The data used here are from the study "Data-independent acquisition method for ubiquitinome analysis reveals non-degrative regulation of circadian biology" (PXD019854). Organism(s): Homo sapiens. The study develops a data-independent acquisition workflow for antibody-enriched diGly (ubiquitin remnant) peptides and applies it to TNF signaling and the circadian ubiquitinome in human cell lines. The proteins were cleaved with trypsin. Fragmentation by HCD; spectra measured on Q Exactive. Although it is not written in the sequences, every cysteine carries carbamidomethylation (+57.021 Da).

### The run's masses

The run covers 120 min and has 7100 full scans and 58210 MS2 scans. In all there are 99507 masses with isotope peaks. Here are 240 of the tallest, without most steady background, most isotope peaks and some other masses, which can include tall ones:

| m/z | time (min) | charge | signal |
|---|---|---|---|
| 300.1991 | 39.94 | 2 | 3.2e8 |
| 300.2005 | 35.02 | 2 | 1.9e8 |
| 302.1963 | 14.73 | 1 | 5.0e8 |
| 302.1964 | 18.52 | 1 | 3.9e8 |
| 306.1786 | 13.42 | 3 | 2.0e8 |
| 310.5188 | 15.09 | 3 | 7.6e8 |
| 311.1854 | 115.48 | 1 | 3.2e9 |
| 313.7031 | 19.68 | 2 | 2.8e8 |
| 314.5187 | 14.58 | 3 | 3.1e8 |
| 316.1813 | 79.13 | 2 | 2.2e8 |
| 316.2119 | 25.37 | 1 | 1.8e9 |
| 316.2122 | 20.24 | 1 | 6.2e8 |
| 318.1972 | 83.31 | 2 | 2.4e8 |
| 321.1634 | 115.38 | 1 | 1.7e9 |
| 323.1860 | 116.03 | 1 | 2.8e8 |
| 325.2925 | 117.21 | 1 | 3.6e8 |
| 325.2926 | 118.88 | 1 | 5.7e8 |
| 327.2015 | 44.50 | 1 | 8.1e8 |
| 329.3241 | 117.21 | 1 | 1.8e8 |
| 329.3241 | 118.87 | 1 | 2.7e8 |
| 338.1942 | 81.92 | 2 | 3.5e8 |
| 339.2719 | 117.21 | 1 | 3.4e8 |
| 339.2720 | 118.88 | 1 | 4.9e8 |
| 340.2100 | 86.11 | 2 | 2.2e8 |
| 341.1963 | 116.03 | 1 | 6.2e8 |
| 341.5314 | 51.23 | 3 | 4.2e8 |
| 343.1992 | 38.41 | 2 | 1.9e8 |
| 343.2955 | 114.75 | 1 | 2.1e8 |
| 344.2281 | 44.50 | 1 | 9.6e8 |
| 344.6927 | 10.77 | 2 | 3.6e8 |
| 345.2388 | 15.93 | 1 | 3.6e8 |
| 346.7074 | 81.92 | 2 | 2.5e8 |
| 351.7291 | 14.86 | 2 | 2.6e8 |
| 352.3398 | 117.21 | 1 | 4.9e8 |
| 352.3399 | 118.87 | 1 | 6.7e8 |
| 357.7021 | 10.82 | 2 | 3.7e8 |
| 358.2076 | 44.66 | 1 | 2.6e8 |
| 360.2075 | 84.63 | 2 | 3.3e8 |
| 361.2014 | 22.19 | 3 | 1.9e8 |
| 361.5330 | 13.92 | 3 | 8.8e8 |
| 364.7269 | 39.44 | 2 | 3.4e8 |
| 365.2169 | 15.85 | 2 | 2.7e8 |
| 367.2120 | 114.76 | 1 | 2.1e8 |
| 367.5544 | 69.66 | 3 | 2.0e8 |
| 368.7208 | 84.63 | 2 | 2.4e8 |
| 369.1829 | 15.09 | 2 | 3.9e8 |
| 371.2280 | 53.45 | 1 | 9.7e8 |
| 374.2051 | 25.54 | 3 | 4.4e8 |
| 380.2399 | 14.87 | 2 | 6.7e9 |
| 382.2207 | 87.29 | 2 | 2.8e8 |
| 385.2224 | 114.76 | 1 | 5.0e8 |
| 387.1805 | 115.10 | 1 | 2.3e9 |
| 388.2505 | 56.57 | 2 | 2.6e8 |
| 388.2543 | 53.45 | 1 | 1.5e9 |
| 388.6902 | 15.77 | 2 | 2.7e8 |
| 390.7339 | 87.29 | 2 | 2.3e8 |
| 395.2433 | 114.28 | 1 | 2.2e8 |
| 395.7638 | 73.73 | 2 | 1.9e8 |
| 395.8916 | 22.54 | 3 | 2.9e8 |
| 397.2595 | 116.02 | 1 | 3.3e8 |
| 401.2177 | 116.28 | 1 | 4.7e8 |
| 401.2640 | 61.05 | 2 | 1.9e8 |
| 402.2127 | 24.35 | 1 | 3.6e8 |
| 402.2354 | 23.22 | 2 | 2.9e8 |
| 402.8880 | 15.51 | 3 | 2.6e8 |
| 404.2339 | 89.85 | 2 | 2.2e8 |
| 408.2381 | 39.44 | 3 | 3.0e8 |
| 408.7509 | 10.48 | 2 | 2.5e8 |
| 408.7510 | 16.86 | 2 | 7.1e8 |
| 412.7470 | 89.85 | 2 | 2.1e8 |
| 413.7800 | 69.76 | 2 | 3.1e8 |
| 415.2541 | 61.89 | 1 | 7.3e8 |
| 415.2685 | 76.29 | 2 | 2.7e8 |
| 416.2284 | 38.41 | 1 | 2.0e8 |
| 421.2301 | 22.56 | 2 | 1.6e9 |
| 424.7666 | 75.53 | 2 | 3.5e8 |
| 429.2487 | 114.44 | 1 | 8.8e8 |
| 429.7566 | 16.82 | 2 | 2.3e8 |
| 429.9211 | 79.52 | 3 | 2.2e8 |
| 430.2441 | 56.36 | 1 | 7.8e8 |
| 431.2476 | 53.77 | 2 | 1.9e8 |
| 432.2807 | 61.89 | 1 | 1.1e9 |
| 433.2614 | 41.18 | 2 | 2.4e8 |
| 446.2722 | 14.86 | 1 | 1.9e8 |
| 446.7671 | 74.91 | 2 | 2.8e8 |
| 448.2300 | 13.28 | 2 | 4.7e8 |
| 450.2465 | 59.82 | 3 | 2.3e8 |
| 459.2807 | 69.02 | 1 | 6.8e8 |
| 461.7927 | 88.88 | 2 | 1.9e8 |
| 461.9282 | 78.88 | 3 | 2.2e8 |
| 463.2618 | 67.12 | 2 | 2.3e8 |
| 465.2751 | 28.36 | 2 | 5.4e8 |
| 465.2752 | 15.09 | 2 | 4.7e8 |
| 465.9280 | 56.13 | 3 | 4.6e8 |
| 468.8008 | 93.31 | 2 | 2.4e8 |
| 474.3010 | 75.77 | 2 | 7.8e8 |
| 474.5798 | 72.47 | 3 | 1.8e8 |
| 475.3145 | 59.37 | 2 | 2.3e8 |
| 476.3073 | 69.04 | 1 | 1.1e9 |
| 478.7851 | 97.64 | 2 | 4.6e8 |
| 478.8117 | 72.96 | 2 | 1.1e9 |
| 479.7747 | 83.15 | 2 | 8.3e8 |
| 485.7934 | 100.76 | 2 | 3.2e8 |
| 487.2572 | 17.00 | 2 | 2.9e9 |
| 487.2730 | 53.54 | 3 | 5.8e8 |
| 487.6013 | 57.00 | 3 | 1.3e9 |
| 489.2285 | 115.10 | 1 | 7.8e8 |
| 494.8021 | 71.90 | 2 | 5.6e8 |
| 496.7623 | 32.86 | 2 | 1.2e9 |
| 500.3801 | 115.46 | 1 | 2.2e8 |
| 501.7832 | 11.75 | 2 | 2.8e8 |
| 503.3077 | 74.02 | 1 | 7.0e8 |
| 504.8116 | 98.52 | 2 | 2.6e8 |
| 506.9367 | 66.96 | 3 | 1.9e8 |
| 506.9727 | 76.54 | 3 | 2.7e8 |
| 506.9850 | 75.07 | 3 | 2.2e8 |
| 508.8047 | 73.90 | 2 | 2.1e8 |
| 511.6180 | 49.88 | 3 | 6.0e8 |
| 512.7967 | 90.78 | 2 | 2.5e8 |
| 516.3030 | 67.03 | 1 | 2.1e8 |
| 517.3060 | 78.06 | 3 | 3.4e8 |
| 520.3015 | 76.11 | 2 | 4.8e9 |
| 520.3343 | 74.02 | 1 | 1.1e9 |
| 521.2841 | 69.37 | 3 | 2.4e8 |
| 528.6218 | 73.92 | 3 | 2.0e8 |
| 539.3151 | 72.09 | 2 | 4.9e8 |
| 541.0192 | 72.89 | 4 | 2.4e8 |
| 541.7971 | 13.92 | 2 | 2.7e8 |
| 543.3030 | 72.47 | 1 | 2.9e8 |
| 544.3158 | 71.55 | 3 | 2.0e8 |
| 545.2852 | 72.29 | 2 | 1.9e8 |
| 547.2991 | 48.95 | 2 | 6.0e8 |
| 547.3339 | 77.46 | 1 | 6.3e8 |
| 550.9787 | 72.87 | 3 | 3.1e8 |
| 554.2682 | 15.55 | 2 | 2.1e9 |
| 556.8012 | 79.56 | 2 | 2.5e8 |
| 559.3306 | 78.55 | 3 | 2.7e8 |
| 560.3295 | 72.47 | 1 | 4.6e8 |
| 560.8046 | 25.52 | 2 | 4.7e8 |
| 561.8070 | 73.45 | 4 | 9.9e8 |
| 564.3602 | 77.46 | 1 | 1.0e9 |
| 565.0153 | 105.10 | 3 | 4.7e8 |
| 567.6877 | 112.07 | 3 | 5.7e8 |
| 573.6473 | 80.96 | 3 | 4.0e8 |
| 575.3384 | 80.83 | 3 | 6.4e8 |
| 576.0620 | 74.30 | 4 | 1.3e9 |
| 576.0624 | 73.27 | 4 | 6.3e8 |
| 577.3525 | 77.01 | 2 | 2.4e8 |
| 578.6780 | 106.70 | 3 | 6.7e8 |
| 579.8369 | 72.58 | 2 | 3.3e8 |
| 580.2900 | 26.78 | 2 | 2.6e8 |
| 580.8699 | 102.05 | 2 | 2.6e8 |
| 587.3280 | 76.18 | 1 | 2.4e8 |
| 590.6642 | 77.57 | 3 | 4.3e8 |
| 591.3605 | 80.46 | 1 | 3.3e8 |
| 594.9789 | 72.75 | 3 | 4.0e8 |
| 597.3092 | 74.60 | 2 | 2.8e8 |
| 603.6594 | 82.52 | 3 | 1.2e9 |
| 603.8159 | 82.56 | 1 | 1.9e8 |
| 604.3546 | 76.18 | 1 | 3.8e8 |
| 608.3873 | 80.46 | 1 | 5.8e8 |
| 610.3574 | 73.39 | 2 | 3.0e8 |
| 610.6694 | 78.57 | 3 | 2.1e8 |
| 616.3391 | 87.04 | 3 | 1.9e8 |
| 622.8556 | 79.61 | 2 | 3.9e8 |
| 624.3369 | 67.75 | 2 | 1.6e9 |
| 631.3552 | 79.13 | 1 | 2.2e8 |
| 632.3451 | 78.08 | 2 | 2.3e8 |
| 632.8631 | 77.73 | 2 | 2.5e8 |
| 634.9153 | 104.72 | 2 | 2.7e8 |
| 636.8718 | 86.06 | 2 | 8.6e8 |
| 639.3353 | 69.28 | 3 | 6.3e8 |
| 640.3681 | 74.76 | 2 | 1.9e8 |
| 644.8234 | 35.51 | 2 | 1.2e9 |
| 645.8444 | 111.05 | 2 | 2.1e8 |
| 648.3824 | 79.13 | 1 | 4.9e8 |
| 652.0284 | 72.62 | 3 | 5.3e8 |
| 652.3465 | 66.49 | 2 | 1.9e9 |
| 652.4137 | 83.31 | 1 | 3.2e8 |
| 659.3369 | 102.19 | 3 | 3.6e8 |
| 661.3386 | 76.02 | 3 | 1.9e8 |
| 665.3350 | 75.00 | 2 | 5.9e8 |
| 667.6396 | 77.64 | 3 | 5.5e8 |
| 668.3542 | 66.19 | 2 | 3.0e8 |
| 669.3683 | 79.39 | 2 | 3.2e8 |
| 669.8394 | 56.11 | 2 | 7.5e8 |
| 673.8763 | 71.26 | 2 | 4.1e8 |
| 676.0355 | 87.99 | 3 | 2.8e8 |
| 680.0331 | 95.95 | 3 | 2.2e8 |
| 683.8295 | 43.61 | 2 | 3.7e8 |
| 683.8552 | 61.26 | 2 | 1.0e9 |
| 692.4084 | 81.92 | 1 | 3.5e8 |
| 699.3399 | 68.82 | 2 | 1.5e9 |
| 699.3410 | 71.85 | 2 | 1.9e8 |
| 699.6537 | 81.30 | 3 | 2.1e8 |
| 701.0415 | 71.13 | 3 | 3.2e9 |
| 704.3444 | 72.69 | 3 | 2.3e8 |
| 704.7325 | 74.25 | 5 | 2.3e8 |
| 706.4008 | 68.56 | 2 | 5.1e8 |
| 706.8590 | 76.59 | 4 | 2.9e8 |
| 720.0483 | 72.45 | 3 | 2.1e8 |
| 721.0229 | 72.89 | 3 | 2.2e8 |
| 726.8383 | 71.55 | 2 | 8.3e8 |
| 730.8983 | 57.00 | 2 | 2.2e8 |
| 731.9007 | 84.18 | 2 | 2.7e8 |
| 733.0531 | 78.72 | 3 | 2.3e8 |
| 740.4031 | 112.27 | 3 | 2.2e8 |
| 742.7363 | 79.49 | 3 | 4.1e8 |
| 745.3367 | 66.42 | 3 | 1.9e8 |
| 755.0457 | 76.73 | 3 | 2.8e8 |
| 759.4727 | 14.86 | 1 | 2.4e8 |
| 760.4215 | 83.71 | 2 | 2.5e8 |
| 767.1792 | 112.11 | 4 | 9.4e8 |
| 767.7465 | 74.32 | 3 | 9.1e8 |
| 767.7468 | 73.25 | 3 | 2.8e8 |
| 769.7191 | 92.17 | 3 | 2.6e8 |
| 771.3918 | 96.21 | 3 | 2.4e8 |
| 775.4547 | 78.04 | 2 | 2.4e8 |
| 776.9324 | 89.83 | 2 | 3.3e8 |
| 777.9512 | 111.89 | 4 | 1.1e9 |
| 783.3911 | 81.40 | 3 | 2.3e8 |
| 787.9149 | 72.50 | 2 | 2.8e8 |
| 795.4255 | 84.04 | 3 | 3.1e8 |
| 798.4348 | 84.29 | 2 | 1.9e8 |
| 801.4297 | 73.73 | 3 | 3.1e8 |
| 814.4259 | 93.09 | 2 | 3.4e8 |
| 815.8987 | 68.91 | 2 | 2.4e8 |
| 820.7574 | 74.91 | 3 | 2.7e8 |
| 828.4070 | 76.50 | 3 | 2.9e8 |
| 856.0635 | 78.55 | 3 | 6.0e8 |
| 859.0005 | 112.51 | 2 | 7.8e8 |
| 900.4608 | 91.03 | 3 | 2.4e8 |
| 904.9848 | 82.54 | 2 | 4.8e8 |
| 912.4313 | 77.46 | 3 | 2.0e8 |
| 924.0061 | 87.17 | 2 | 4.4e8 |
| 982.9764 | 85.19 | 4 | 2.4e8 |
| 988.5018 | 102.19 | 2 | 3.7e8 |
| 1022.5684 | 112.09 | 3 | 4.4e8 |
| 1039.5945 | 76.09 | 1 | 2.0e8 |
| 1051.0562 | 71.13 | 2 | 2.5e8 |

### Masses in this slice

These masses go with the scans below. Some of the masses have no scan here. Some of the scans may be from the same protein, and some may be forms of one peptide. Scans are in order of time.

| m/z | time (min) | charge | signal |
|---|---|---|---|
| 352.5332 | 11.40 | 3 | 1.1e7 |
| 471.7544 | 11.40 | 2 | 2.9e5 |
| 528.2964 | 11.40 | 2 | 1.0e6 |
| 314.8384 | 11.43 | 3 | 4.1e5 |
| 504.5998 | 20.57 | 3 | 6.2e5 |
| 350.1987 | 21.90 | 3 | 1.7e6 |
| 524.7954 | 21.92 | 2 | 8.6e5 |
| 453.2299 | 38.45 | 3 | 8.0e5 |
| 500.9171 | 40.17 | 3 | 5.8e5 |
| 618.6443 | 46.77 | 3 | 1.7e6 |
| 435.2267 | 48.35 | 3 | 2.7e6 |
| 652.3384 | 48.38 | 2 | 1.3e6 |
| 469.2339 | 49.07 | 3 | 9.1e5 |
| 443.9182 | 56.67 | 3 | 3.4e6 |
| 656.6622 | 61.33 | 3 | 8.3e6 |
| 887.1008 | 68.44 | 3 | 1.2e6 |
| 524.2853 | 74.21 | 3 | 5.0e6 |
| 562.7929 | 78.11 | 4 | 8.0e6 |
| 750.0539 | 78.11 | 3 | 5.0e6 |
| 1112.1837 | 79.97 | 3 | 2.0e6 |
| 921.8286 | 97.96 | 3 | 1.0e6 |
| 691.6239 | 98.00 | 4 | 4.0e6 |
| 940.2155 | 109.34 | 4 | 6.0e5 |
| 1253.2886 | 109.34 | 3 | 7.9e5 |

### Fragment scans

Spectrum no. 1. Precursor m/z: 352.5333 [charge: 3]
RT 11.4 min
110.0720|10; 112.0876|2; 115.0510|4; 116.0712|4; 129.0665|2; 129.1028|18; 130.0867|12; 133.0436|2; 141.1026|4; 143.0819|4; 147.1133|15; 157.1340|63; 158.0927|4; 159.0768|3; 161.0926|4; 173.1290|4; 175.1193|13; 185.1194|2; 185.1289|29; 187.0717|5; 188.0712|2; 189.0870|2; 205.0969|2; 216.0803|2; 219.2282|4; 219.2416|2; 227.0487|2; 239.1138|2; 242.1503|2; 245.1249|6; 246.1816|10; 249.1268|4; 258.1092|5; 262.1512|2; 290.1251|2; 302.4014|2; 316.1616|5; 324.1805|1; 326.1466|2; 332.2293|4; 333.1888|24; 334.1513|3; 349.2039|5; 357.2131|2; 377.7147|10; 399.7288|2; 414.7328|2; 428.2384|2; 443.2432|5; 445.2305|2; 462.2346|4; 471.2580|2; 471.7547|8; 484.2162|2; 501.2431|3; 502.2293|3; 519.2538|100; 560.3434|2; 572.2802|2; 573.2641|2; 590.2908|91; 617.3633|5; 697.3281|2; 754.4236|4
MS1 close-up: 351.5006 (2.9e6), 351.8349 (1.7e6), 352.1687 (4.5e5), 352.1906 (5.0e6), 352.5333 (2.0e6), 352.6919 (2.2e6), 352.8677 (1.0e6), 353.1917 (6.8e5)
Plausible peptides:
1) LSTHK[GG]EVK - 0.90
Matched peaks: H immonium 110.0720, y1-H2O 129.1028, y1-NH3 130.0867, y1 147.1133, a2 173.1290, y2 246.1816, y3-H2O 357.2131, y5^2 377.7147, y6^2 428.2384, y7^2 471.7547, y4 617.3633, y5 754.4236

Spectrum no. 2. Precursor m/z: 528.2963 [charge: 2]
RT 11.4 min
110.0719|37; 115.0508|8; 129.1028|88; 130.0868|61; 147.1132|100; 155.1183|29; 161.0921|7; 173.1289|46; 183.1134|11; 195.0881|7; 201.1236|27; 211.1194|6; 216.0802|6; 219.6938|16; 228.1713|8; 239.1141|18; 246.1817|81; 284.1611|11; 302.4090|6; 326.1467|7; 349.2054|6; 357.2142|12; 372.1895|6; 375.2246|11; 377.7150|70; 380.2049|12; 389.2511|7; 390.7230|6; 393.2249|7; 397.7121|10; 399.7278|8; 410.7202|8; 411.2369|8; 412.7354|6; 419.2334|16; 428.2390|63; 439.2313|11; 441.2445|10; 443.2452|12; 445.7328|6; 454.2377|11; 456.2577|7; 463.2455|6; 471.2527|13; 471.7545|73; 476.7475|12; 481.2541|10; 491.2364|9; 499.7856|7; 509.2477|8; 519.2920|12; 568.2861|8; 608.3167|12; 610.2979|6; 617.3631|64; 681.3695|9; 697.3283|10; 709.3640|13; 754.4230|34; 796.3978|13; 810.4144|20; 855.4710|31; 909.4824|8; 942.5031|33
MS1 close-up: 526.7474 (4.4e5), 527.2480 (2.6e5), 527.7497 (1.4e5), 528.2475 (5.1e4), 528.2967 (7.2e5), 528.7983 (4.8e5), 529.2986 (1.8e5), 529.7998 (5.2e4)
The same neutral mass as scan 1, in a different charge state and at about the same time. Shared peaks include that scan's y1, y2, y4, y5, y5^2, y6^2 and y7^2.
Plausible peptides:
1) LSTHK[GG]EVK - 0.99
Matched peaks: H immonium 110.0719, y1-H2O 129.1028, y1-NH3 130.0868, y1 147.1132, a2 173.1289, b2-H2O 183.1134, b2 201.1236, int TH-CO 211.1194, y2-H2O 228.1713, int TH 239.1141, y2 246.1817, b3-H2O 284.1611, int STH 326.1467, y3-H2O 357.2142, int K[GG]E 372.1895, y3 375.2246, y5^2 377.7150, int HK[GG] 380.2049, a4 411.2369, y6-H2O^2 419.2334, y6^2 428.2390, b4 439.2313, y7-NH3^2 463.2455, y7^2 471.7545, int THK[GG] 481.2541, int HK[GG]E-H2O 491.2364, int HK[GG]E 509.2477, parent-H2O^2 519.2920, int STHK[GG] 568.2861, int HK[GG]EV 608.3167, int THK[GG]E 610.2979, y4 617.3631, b5 681.3695, y5 754.4230, b6 810.4144, y6 855.4710, b7 909.4824, y7 942.5031

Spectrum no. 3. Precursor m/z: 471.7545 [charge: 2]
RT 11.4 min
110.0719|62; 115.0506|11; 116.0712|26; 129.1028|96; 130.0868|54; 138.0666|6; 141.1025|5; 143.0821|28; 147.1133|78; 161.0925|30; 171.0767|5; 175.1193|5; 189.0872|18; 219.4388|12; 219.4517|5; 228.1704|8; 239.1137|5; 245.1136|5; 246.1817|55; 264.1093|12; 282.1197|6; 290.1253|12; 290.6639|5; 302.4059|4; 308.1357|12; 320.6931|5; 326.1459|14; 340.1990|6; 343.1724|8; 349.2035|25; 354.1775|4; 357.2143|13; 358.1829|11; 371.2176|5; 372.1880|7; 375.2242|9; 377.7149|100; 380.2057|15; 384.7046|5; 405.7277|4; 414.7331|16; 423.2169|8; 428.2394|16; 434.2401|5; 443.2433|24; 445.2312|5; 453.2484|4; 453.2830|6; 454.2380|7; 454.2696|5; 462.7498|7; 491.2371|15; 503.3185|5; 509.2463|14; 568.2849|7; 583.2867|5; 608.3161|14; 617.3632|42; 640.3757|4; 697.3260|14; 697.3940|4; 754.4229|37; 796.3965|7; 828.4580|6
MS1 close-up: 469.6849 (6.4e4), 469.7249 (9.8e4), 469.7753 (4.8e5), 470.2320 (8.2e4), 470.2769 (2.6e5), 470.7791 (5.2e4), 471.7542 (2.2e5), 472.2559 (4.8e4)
Against scan 2, this peptide measures about 113.08 Da lighter. The two peak together, so the shorter may have broken off the longer in the ion source. Recurring here: scan 2's y1, y2, y3, y4, y5, y5^2 and y6^2. Moved by the same mass: scan 2's b4 to 326.1459 (b3 here), b5 to 568.2849 (b4 here), b6 to 697.3260 (b5 here), b7 to 796.3965 (b6 here).
Plausible peptides:
1) STHK[GG]EVK - 0.99
Matched peaks: H immonium 110.0719, y1-H2O 129.1028, y1-NH3 130.0868, y1 147.1133, a2 161.0925, b2-H2O 171.0767, b2 189.0872, y2-H2O 228.1704, int TH 239.1137, y2 246.1817, b3-H2O 308.1357, b3 326.1459, int K[GG]E-H2O 354.1775, y3-H2O 357.2143, int K[GG]E 372.1880, y3 375.2242, y5^2 377.7149, int HK[GG] 380.2057, y6^2 428.2394, parent-H2O^2 462.7498, int HK[GG]E-H2O 491.2371, int HK[GG]E 509.2463, b4 568.2849, int HK[GG]EV 608.3161, y4 617.3632, b5 697.3260, y5 754.4229, b6 796.3965

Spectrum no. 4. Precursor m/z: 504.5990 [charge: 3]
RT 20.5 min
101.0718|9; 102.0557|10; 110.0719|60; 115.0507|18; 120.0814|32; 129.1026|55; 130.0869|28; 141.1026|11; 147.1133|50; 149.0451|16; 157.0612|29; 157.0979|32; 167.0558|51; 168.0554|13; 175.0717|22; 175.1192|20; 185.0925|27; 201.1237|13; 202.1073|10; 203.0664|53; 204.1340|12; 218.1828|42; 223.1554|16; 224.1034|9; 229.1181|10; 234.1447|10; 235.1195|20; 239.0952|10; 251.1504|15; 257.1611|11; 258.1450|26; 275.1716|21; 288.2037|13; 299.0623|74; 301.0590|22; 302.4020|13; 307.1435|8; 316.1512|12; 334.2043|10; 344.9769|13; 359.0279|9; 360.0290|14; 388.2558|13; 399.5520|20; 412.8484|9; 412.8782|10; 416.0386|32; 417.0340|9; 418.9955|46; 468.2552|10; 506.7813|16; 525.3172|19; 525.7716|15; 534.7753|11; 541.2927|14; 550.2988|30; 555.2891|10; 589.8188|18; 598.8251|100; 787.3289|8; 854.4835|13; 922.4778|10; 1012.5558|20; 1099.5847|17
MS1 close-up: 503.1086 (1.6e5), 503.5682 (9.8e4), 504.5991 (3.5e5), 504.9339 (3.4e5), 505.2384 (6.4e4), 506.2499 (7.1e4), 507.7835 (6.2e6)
Plausible peptides:
1) SDIPSGTSK[GG]HLQK - 0.99
Matched peaks: Q immonium 101.0718, H immonium 110.0719, y1-H2O 129.1026, y1-NH3 130.0869, y1 147.1133, a2 175.0717, b2 203.0664, y2-H2O 257.1611, y2-NH3 258.1450, y2 275.1716, b3 316.1512, y3 388.2558, y10^3 399.5520, y8^2 506.7813, y4 525.3172, y9-H2O^2 541.2927, y9^2 550.2988, y10-H2O^2 589.8188, y10^2 598.8251, y6 854.4835, y8 1012.5558, y9 1099.5847

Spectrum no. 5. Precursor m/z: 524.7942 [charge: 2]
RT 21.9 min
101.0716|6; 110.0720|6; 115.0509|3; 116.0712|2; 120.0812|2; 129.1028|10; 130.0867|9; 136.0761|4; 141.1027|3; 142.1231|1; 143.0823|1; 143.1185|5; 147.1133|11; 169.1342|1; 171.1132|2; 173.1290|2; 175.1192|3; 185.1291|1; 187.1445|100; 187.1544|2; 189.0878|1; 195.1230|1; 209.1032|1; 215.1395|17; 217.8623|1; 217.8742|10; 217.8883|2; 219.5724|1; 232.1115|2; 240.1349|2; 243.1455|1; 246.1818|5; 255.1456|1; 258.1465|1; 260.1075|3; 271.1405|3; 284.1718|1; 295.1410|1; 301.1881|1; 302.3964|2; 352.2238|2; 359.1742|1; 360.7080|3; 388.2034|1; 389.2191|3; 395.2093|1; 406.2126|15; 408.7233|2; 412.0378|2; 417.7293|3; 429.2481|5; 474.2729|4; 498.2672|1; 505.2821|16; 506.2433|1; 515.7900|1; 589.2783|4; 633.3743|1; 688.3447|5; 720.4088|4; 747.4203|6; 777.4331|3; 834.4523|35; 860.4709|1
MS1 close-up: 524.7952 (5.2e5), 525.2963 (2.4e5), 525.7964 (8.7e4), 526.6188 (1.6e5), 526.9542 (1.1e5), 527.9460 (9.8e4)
Plausible peptides:
1) TLSK[GG]VCVK - 0.99
Matched peaks: y1-H2O 129.1028, y1-NH3 130.0867, y1 147.1133, a2 187.1445, b2 215.1395, int VC-CO 232.1115, y2 246.1818, int VC 260.1075, int VCV 359.1742, y3-H2O 388.2034, y3 406.2126, y6-H2O^2 408.7233, y6^2 417.7293, int SK[GG]V 429.2481, y7^2 474.2729, y4 505.2821, parent-H2O^2 515.7900, int SK[GG]VC 589.2783, y5 747.4203, y6 834.4523

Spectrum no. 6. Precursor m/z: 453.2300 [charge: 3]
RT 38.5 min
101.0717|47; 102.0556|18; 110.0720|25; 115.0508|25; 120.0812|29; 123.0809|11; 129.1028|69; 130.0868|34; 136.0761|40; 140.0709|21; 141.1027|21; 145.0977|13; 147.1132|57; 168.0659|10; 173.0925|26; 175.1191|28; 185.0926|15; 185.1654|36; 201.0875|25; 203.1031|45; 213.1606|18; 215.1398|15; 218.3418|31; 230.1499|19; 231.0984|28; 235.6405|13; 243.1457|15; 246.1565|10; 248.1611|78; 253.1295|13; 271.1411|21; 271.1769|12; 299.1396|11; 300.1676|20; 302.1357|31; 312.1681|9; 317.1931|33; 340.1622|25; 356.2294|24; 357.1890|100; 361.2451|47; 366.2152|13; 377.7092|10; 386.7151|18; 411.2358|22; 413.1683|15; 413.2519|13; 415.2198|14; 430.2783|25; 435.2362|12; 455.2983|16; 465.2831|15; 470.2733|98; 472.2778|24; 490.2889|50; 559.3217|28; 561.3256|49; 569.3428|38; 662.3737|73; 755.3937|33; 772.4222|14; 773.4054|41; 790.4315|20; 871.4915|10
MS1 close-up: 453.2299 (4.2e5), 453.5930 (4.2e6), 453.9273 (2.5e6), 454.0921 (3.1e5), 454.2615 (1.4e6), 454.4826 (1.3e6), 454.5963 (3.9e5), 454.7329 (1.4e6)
Plausible peptides:
1) TEYYK[GG]ELAAR - 0.90
Matched peaks: E immonium 102.0556, Y immonium 136.0761, y1 175.1191, a2 203.1031, b2 231.0984, y2 246.1565, y3-NH3 300.1676, y3 317.1931, y4-NH3 413.2519, y4 430.2783, y5 559.3217

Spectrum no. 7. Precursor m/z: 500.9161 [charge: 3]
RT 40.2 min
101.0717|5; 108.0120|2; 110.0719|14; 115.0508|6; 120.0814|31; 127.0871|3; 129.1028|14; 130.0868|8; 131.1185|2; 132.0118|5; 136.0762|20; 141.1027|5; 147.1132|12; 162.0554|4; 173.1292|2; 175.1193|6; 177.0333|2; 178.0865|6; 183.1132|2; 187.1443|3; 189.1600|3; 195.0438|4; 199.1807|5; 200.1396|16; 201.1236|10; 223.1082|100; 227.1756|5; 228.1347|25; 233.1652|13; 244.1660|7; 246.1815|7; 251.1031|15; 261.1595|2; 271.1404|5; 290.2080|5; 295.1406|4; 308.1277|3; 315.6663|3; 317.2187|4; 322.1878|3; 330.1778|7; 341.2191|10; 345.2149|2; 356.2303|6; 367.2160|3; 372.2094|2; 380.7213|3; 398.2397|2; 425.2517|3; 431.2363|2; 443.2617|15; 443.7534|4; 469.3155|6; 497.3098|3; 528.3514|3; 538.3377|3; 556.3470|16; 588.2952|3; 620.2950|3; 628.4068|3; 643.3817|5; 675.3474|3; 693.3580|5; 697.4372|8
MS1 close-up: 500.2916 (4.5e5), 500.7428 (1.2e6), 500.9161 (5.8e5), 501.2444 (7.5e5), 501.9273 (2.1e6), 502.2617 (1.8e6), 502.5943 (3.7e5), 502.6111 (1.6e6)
Plausible peptides: no peptide assigned

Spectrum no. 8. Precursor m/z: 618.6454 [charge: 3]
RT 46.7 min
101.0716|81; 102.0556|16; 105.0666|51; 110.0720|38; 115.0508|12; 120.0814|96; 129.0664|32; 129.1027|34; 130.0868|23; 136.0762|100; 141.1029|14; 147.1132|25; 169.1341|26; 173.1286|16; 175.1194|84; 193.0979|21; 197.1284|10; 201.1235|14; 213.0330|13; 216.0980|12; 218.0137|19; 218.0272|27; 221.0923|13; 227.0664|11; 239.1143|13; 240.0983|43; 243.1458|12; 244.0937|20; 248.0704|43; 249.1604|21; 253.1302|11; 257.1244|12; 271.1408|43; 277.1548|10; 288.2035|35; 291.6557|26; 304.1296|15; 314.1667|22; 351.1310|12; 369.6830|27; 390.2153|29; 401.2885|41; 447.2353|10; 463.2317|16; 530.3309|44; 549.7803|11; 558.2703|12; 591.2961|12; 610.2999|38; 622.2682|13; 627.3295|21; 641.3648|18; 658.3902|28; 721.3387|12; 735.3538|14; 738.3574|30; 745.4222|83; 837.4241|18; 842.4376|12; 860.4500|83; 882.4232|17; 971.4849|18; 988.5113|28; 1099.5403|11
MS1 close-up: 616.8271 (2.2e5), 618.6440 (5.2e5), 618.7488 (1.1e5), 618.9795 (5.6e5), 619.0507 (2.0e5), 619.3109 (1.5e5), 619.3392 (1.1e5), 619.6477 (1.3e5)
Plausible peptides:
1) FK[GG]GYQQQDSQELLR - 0.99
Matched peaks: Q immonium 101.0716, E immonium 102.0556, F immonium 120.0814, Y immonium 136.0762, y1 175.1194, int GY-CO 193.0979, int SQ 216.0980, int GY 221.0923, int QD 244.0937, int QQ 257.1244, y2 288.2035, b5^2 369.6830, b2 390.2153, y3 401.2885, b3 447.2353, int K[GG]GY 463.2317, y4 530.3309, y9-H2O^2 549.7803, b4 610.2999, y5-NH3 641.3648, y5 658.3902, b5-NH3 721.3387, b5 738.3574, y6 745.4222, y7-H2O 842.4376, y7 860.4500, y8-NH3 971.4849, y8 988.5113, y9-NH3 1099.5403

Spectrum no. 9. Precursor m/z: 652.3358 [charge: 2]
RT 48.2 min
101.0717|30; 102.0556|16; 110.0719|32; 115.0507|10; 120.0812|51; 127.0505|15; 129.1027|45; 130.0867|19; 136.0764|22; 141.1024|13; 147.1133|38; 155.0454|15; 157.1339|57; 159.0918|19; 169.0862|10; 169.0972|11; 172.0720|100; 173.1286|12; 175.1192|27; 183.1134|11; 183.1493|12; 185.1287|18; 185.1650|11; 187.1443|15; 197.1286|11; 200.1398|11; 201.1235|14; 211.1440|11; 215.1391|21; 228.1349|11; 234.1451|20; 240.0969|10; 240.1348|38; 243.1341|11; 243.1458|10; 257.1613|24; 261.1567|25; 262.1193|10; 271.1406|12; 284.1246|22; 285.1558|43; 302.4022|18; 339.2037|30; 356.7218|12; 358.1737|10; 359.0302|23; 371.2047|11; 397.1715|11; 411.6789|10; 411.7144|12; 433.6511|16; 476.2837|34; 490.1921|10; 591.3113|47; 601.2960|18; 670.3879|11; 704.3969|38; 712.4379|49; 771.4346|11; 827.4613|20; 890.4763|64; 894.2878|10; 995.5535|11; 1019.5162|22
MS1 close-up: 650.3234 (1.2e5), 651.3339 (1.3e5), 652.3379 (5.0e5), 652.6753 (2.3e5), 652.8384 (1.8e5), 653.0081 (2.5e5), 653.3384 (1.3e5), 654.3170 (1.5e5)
Plausible peptides:
1) GNLEWLDK[GG]SK - 0.99
Matched peaks: E immonium 102.0556, y1-H2O 129.1027, y1-NH3 130.0867, y1 147.1133, b2-NH3 155.0454, W immonium 159.0918, b2 172.0720, y2 234.1451, a3 257.1613, b3 285.1558, b4-NH3 397.1715, y3 476.2837, y4 591.3113, y5 704.3969, y6 890.4763, y7 1019.5162

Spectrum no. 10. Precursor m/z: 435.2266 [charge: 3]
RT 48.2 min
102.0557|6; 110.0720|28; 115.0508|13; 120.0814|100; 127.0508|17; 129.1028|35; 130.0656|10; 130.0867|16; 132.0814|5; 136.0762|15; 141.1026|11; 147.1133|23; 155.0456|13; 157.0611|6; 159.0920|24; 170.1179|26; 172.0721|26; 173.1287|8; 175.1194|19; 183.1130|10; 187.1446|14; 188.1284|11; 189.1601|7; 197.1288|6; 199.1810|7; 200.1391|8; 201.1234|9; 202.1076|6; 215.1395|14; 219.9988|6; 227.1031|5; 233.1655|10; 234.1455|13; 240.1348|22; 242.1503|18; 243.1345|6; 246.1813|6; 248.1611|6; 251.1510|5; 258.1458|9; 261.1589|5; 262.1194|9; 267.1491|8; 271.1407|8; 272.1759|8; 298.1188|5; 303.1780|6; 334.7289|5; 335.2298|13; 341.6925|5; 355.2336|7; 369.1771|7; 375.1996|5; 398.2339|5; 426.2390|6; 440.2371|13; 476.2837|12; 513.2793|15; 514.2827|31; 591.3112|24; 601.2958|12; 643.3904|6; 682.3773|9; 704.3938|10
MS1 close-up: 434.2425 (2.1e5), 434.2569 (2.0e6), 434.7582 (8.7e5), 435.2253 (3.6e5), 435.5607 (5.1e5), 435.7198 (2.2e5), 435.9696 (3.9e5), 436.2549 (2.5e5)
The same neutral mass as scan 9, at another charge and at about the same time. The peaks in common include that scan's b2, y1, y2, y3, y4 and y5.
Plausible peptides:
1) GNLEWLDK[GG]SK - 0.99
Matched peaks: E immonium 102.0557, y1-H2O 129.1028, y1-NH3 130.0867, y1 147.1133, b2-NH3 155.0456, W immonium 159.0920, b2 172.0721, y2 234.1455, b3-H2O 267.1491, y3 476.2837, y4 591.3112, y5 704.3938

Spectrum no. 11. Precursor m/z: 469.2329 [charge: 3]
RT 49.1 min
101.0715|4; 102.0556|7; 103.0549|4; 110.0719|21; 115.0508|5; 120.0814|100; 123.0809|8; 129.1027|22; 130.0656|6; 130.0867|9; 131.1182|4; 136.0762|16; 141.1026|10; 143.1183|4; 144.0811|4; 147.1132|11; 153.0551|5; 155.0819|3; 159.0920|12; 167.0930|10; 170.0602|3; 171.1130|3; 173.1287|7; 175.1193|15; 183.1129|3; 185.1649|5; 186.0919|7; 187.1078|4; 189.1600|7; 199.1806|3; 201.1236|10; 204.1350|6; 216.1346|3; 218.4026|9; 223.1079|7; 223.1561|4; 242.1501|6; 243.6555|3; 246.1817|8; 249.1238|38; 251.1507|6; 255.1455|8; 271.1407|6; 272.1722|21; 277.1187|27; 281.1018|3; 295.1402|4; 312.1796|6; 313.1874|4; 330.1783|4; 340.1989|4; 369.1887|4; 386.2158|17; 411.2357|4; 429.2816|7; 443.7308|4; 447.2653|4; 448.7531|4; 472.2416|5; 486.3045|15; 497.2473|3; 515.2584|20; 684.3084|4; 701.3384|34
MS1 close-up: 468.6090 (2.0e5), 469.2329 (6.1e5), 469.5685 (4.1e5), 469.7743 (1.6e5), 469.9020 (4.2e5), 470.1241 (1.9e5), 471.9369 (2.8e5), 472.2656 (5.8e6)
Plausible peptides:
1) FEVSK[GG]WENPR - 0.99
Matched peaks: E immonium 102.0556, F immonium 120.0814, W immonium 159.0920, y1 175.1193, int VS 187.1078, a2 249.1238, y2-NH3 255.1455, y2 272.1722, b2 277.1187, int SK[GG] 330.1783, y3-NH3 369.1887, y3 386.2158, y6^2 472.2416, y4-H2O 497.2473, y4 515.2584, y5-NH3 684.3084, y5 701.3384

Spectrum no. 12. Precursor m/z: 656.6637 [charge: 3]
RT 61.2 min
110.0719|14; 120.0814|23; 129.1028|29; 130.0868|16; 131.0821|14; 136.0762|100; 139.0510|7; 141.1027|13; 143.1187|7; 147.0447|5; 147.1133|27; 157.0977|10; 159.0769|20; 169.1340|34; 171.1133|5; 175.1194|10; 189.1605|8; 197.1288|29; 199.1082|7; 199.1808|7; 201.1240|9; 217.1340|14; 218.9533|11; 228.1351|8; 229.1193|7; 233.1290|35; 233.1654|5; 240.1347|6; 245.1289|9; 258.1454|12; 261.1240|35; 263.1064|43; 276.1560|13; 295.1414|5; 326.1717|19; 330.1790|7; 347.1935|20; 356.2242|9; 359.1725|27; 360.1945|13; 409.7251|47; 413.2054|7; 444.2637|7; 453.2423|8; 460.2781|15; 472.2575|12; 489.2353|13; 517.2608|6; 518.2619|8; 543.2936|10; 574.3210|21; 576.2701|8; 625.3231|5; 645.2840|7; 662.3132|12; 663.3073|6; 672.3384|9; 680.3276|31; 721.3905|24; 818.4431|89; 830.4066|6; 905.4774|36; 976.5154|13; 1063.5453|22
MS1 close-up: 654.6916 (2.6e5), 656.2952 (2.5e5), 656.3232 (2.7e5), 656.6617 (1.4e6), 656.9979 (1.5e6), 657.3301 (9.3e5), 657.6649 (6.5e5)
Plausible peptides:
1) YPVESSK[GG]SASPFNLAEK - 0.99
Matched peaks: F immonium 120.0814, y1-H2O 129.1028, y1-NH3 130.0868, int SA-CO 131.0821, Y immonium 136.0762, y1 147.1133, int SA 159.0769, int PV-CO 169.1340, int PV 197.1288, int VE-CO 201.1240, int PF-CO 217.1340, int NL 228.1351, int VE 229.1193, a2 233.1290, int PF 245.1289, y2-H2O 258.1454, b2 261.1240, y2 276.1560, int PVE 326.1717, int SK[GG] 330.1790, y3 347.1935, int PFN 359.1725, b3 360.1945, y7^2 409.7251, int PVES 413.2054, y8^2 453.2423, y4 460.2781, int PFNL 472.2575, b4 489.2353, int PFNLA 543.2936, y5 574.3210, b5 576.2701, b6-H2O 645.2840, b6 663.3073, int PFNLAE 672.3384, y6 721.3905, y7 818.4431, y8 905.4774, y9 976.5154, y10 1063.5453

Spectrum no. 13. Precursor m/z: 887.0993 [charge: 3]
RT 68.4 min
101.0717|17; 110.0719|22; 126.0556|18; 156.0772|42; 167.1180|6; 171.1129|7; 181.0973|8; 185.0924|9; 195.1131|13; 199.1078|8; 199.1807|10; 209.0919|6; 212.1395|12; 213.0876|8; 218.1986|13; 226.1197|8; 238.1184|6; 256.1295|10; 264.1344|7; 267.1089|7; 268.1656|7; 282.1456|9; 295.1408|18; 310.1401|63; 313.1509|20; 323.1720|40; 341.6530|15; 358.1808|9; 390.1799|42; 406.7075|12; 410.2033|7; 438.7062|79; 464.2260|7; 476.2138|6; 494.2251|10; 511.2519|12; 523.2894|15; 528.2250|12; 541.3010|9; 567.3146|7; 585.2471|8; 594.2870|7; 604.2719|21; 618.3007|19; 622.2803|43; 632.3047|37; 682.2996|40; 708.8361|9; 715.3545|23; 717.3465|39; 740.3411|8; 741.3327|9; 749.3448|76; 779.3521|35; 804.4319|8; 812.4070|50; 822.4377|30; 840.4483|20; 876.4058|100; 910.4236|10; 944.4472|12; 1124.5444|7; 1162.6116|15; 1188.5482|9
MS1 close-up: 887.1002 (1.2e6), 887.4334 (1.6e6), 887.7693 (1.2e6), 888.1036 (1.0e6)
Plausible peptides:
1) ATLGPTPTTPPQPPDPSQPPPGPM[Oxidation]QH - 0.90
Matched peaks: Q immonium 101.0717, H immonium 110.0719, y1 156.0772, int PP-CO 167.1180, int LG 171.1129, int PT-H2O 181.0973, int PS 185.0924, int PP 195.1131, int PT 199.1078, int PD 213.0876, int PQ 226.1197, int GPT-H2O 238.1184, int GPT 256.1295, y2-NH3 267.1089, b3-H2O 268.1656, int PSQ-H2O 295.1408, int PPD 310.1401, int PSQ 313.1509, int PPQ 323.1720, y6^2 341.6530, y7-CH4SO^2 358.1808, y7^2 390.1799, y8-CH4SO^2 406.7075, int PSQP 410.2033, y8^2 438.7062, y4-CH4SO 464.2260, y9-NH3^2 494.2251, b6-H2O 523.2894, y4 528.2250, b6 541.3010, y5 585.2471, y6-CH4SO 618.3007, int PPDPSQ 622.2803, int PPQPPD 632.3047, y6 682.2996, y7-CH4SO 715.3545, y14-CH4SO^2 717.3465, y14-H2O^2 740.3411, y14^2 749.3448, y7 779.3521, y8-CH4SO 812.4070, b9-H2O 822.4377, b9 840.4483, y8 876.4058, y17^2 910.4236, y11-CH4SO 1124.5444, b12 1162.6116, y11 1188.5482

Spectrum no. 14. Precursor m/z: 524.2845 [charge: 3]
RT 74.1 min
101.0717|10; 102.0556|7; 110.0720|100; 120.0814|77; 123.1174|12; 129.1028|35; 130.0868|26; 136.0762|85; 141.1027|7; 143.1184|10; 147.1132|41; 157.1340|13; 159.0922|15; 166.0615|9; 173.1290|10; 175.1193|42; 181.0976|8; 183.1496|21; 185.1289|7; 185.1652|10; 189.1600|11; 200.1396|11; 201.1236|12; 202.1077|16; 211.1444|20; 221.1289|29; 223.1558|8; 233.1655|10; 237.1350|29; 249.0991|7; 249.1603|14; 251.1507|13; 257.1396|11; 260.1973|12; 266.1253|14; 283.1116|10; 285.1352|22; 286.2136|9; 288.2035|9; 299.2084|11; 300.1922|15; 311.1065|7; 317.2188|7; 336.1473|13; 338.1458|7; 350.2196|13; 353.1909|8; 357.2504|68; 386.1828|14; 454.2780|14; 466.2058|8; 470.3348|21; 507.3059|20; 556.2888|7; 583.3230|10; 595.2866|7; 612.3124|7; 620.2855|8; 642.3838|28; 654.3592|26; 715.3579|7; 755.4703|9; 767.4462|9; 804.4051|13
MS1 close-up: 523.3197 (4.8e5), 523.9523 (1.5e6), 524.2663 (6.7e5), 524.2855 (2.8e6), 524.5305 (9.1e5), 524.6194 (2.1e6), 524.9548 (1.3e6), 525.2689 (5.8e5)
Plausible peptides:
1) M[Oxidation]YK[GG]VYLGDIPLK with an M+1 precursor - 0.99
Matched peaks: y1-H2O 129.1028, y1-NH3 130.0868, Y immonium 136.0762, y1 147.1132, y2 260.1973, a2 283.1116, b2 311.1065, y3 357.2504, y4 470.3348, y6 642.3838, y7 755.4703

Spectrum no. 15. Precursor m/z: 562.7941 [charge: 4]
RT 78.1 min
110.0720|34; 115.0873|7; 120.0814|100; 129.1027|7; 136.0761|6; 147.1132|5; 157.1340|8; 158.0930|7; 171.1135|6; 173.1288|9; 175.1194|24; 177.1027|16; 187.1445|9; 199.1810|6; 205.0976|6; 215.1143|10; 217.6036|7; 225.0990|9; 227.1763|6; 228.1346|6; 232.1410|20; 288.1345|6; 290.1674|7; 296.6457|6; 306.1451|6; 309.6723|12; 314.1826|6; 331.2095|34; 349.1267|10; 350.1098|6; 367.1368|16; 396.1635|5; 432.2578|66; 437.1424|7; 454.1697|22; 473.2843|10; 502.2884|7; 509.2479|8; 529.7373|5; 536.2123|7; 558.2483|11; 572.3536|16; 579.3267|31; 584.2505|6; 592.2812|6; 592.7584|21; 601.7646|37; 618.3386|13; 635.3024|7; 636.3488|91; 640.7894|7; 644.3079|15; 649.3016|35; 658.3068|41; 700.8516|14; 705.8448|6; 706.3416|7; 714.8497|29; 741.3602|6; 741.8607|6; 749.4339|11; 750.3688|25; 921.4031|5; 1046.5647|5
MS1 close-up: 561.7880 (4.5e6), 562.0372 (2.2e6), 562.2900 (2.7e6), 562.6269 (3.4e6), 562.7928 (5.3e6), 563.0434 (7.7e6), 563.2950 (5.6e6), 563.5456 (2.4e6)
Plausible peptides:
1) DNHSPEIQHGSLLALGFTVGR - 0.99
Matched peaks: H immonium 110.0720, F immonium 120.0814, y1-NH3 158.0930, int LG 171.1135, y1 175.1194, int GF-CO 177.1027, int LL-CO 199.1810, int GF 205.0976, y2-NH3 215.1143, int HS 225.0990, int LL 227.1763, y2 232.1410, int GFT-H2O 288.1345, y5^2 290.1674, int GFT 306.1451, y6-H2O^2 309.6723, y3-NH3 314.1826, y3 331.2095, b3-H2O 349.1267, b3-NH3 350.1098, b3 367.1368, y4 432.2578, b4-NH3 437.1424, b4 454.1697, b9^2 529.7373, b10^2 558.2483, y5 579.3267, b11-H2O^2 592.7584, b11^2 601.7646, y6-H2O 618.3386, y6 636.3488, b12-H2O^2 649.3016, b12^2 658.3068, b13-H2O^2 705.8448, b13-NH3^2 706.3416, b13^2 714.8497, b14-H2O^2 741.3602, b14-NH3^2 741.8607, y7 749.4339, b14^2 750.3688, b8 921.4031

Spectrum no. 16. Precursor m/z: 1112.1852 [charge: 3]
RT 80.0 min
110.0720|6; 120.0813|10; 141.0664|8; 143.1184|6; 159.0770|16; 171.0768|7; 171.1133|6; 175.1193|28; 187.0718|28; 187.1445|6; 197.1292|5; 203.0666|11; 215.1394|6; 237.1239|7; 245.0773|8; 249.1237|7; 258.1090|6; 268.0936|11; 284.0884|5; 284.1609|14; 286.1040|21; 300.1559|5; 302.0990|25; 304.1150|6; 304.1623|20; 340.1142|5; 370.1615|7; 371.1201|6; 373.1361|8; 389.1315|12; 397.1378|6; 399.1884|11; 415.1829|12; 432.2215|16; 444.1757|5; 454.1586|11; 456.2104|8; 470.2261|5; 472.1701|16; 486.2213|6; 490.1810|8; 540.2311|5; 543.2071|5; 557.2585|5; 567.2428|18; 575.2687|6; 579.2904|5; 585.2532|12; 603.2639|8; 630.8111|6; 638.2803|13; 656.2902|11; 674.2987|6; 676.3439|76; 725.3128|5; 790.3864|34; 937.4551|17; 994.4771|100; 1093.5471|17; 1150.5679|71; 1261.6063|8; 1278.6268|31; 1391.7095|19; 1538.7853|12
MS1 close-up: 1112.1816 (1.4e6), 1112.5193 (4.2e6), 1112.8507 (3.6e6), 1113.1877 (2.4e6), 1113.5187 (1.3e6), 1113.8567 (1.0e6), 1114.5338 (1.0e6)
Plausible peptides:
1) GEDSTLASSM[Oxidation]GEATNSK[GG]FLQGVGFNPFQER - 0.99
Matched peaks: F immonium 120.0813, a2 159.0770, y1 175.1193, b2 187.0718, int TL-CO 187.1445, int TL-H2O 197.1292, int DS 203.0666, int TL 215.1394, int ED 245.0773, int QE 258.1090, b3-H2O 284.0884, int DST-H2O 286.1040, b3 302.0990, int DST 304.1150, y2 304.1623, b4-H2O 371.1201, b4 389.1315, y3 432.2215, b5-H2O 472.1701, b5 490.1810, a6 575.2687, y4 579.2904, b6-H2O 585.2532, b6 603.2639, y11-H2O^2 630.8111, b7-H2O 656.2902, b7 674.2987, y5 676.3439, y6 790.3864, y7 937.4551, y8 994.4771, y9 1093.5471, y10 1150.5679, y11-NH3 1261.6063, y11 1278.6268, y12 1391.7095, y13 1538.7853

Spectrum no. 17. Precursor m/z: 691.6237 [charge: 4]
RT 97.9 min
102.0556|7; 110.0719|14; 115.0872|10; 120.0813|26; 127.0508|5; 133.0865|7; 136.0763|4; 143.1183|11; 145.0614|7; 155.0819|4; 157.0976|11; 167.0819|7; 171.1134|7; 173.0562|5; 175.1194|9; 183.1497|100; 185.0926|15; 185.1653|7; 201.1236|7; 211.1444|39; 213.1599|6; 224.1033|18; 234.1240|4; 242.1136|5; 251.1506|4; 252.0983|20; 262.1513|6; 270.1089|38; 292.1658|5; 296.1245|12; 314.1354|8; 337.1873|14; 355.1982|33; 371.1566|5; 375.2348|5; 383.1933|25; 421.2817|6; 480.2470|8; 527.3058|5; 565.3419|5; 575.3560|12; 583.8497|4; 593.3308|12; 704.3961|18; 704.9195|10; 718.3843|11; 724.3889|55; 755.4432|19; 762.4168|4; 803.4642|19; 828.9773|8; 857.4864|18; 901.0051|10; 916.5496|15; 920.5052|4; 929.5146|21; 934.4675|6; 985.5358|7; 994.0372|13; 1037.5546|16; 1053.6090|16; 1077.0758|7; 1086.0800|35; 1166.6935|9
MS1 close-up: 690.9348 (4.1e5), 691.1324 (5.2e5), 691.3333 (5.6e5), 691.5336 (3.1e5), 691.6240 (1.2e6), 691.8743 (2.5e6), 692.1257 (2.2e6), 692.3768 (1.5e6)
Plausible peptides:
1) N[Deamidated]GPLPIPSEGSGFTK[GG]LHLVESLLSR - 0.90
Matched peaks: E immonium 102.0556, H immonium 110.0719, F immonium 120.0813, a2 145.0614, int GP 155.0819, int PS-CO 157.0976, int PS-H2O 167.0819, b2 173.0562, y1 175.1194, int PL-CO 183.1497, int PS 185.0926, int LV-CO 185.1653, int SL 201.1236, int PL 211.1444, int LV 213.1599, a3 242.1136, int LH 251.1506, b3-H2O 252.0983, y2 262.1513, b3 270.1089, int PSE-H2O 296.1245, int PSE 314.1354, a4 355.1982, int PSEG 371.1566, y3 375.2348, b4 383.1933, int PLPI 421.2817, b5 480.2470, y9^2 527.3058, y5 575.3560, y10^2 583.8497, b6 593.3308, y6 704.3961, y11^2 704.9195, y19^3 724.3889, y12^2 755.4432, y7 803.4642, y13^2 828.9773, y14^2 857.4864, y15^2 901.0051, y8 916.5496, y16-H2O^2 920.5052, y16^2 929.5146, y17^2 994.0372, y18^2 1037.5546, y9 1053.6090, y19-H2O^2 1077.0758, y19^2 1086.0800, y10 1166.6935

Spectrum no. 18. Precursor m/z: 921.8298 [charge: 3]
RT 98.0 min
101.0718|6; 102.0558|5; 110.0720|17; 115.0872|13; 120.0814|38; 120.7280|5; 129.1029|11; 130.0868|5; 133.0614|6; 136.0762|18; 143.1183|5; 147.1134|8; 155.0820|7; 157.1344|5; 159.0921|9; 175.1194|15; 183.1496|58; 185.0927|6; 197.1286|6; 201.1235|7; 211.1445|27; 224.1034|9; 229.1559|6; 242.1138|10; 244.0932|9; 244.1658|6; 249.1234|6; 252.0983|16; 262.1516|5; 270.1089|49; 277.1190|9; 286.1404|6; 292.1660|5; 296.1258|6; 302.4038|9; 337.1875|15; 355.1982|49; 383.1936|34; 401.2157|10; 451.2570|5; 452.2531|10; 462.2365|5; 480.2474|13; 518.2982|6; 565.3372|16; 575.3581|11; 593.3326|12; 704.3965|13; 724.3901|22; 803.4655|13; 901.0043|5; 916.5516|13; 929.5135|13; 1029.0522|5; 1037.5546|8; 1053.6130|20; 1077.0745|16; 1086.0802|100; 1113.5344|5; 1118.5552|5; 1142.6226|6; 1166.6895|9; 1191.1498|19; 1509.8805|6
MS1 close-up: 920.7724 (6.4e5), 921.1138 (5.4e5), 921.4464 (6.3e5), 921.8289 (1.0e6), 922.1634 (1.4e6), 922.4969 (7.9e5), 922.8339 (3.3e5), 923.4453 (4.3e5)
Same neutral mass as scan 17, at another charge and at about the same time. Shared peaks include scan 17's y7, y8, y9, y10, y15^2, y16^2, y18^2 and y19^2.
Plausible peptides:
1) N[Deamidated]GPLPIPSEGSGFTK[GG]LHLVESLLSR - 0.90
Matched peaks: E immonium 102.0558, H immonium 110.0720, F immonium 120.0814, int GP 155.0820, y1 175.1194, int PL-CO 183.1496, int PS 185.0927, int SL 201.1235, int PL 211.1445, a3 242.1138, int FT 249.1234, b3-H2O 252.0983, y2 262.1516, b3 270.1089, a4 355.1982, b4 383.1936, a5 452.2531, b5-H2O 462.2365, b5 480.2474, y9-H2O^2 518.2982, a6 565.3372, y5 575.3581, b6 593.3326, y6 704.3965, y7 803.4655, y15^2 901.0043, y8 916.5516, y16^2 929.5135, y18^2 1037.5546, y9 1053.6130, y19-H2O^2 1077.0745, y19^2 1086.0802, y20^2 1142.6226, y10 1166.6895, y21^2 1191.1498, y12 1509.8805

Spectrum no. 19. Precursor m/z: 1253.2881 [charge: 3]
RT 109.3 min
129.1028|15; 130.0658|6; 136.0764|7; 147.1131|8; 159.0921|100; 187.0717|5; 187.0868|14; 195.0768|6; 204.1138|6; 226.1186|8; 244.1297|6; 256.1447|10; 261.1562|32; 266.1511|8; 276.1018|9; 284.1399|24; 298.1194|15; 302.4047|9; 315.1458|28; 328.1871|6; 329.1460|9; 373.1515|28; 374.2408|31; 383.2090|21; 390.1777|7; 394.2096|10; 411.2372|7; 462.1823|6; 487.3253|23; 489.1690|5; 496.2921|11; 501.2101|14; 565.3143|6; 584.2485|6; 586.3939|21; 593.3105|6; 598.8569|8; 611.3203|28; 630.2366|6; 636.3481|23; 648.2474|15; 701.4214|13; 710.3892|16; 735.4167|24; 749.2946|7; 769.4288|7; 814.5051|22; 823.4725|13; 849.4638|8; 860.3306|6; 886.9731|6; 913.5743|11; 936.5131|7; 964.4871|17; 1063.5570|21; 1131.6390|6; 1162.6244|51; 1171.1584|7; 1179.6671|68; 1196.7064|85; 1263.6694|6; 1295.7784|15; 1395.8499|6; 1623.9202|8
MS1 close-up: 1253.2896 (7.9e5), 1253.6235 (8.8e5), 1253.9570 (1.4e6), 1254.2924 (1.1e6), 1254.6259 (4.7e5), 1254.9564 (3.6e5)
Plausible peptides:
1) DAWQM[Oxidation]TEEEYTPPAGAK[GG]VNDVVPWVLDVILNK - 0.99
Matched peaks: y1-H2O 129.1028, Y immonium 136.0764, y1 147.1131, W immonium 159.0921, b2 187.0717, int PAG 226.1186, y2-NH3 244.1297, int PW-CO 256.1447, y2 261.1562, int PPA 266.1511, int QM[Oxidation] 276.1018, int PW 284.1399, int WQ 315.1458, int VLD 328.1871, int VND 329.1460, b3 373.1515, y3 374.2408, int VPW 383.2090, int PPAGA 394.2096, int WQM[Oxidation] 462.1823, y4 487.3253, int PWVL 496.2921, b4 501.2101, b5-CH4SO 584.2485, y5 586.3939, y10^2 598.8569, int PWVLD 611.3203, b5-H2O 630.2366, int PPAGAK[GG] 636.3481, b5 648.2474, y6 701.4214, int PWVLDV 710.3892, b6 749.2946, y7 814.5051, b7-H2O 860.3306, y8 913.5743, y21-NH3^2 1171.1584, y21^2 1179.6671, y10 1196.7064, y11 1295.7784, y14 1623.9202

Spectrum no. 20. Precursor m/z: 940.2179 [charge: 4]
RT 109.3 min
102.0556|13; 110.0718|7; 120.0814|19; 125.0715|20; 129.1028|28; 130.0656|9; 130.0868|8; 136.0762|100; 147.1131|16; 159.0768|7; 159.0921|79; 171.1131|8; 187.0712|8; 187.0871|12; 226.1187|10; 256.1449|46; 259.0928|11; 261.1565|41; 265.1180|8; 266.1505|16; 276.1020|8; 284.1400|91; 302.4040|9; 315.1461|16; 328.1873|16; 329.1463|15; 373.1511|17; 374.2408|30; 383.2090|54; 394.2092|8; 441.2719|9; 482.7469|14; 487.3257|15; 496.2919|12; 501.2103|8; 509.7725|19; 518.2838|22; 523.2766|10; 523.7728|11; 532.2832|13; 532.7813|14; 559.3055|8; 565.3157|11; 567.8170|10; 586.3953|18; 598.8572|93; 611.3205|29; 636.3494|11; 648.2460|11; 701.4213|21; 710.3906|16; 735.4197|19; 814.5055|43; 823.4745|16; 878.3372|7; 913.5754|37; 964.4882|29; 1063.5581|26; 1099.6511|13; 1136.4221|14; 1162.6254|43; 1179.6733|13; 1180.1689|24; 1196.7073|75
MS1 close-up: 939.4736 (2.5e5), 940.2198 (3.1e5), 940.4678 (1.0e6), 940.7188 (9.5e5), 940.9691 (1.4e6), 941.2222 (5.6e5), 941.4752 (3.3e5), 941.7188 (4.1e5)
Same neutral mass as scan 19, in a different charge state and at about the same time. Recurring here: that scan's y4, y5, y6, y7, y8, y10, y10^2 and y21^2.
Plausible peptides:
1) DAWQM[Oxidation]TEEEYTPPAGAK[GG]VNDVVPWVLDVILNK - 0.99
Matched peaks: E immonium 102.0556, y1-H2O 129.1028, y1-NH3 130.0868, Y immonium 136.0762, y1 147.1131, a2 159.0768, W immonium 159.0921, b2 187.0712, int PAG 226.1187, int PW-CO 256.1449, int EE 259.0928, y2 261.1565, int YT 265.1180, int PPA 266.1505, int QM[Oxidation] 276.1020, int PW 284.1400, int WQ 315.1461, int VLD 328.1873, int VND 329.1463, b3 373.1511, y3 374.2408, int VPW 383.2090, int PPAGA 394.2092, int LDVI 441.2719, y4 487.3257, int PWVL 496.2919, b4 501.2103, y5 586.3953, y10^2 598.8572, int PWVLD 611.3205, int PPAGAK[GG] 636.3494, b5 648.2460, y6 701.4213, int PWVLDV 710.3906, y7 814.5055, b7 878.3372, y8 913.5754, y9 1099.6511, b9 1136.4221, y21^2 1179.6733, y21^2 iso1 1180.1689, y10 1196.7073

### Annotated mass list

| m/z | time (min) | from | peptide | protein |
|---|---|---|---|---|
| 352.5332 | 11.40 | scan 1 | LSTHK[GG]EVK | ECPAS |
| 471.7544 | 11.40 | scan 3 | STHK[GG]EVK | ECPAS |
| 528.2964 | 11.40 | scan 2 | LSTHK[GG]EVK | ECPAS |
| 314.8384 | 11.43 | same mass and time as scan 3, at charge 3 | STHK[GG]EVK | ECPAS |
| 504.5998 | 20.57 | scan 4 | SDIPSGTSK[GG]HLQK | USP16 |
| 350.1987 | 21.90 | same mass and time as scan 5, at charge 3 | TLSK[GG]VCVK | ECPAS |
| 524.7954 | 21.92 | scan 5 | TLSK[GG]VCVK | ECPAS |
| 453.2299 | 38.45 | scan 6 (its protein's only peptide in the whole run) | TEYYK[GG]ELAAR | TRMT1L (rests on one peptide) |
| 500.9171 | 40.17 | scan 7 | unknown | - |
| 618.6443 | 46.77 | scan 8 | FK[GG]GYQQQDSQELLR | USP16 |
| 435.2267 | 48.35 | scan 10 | GNLEWLDK[GG]SK | VPS25 |
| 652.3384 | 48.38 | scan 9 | GNLEWLDK[GG]SK | VPS25 |
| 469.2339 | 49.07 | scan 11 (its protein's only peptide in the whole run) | FEVSK[GG]WENPR | OAS3 (rests on one peptide) |
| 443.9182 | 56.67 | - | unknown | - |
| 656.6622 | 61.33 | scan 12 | YPVESSK[GG]SASPFNLAEK | ECPAS |
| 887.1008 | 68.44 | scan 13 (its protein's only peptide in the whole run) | ATLGPTPTTPPQPPDPSQPPPGPM[Oxidation]QH | PPP1R11 (rests on one peptide) |
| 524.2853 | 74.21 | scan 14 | M[Oxidation]YK[GG]VYLGDIPLK with an M+1 precursor | ECPAS |
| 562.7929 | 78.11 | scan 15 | DNHSPEIQHGSLLALGFTVGR | ECPAS |
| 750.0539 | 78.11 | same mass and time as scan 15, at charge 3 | DNHSPEIQHGSLLALGFTVGR | ECPAS |
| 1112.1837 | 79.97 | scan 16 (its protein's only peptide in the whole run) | GEDSTLASSM[Oxidation]GEATNSK[GG]FLQGVGFNPFQER | RAD54L2 (rests on one peptide) |
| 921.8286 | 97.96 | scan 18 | N[Deamidated]GPLPIPSEGSGFTK[GG]LHLVESLLSR | ECPAS |
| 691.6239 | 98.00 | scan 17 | N[Deamidated]GPLPIPSEGSGFTK[GG]LHLVESLLSR | ECPAS |
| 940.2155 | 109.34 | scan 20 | DAWQM[Oxidation]TEEEYTPPAGAK[GG]VNDVVPWVLDVILNK | ECPAS |
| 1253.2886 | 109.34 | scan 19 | DAWQM[Oxidation]TEEEYTPPAGAK[GG]VNDVVPWVLDVILNK | ECPAS |

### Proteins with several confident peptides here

- Scans 1, 2, 3, 5, 12, 14, 15, 17, 18, 19 and 20: 8 peptides of Proteasome adapter and scaffold protein ECM29 (ECPAS, Q5VYK3). These scans cover residues 150-166, 302-313, 742-762, 823-847, 918-949, 973-980 and 1230-1237 of its 1845 residues.
- Scans 4 and 8: 2 peptides of Ubiquitin carboxyl-terminal hydrolase 16 (USP16, Q9Y5T5). These scans cover residues 292-305 and 429-441 of its 823 residues.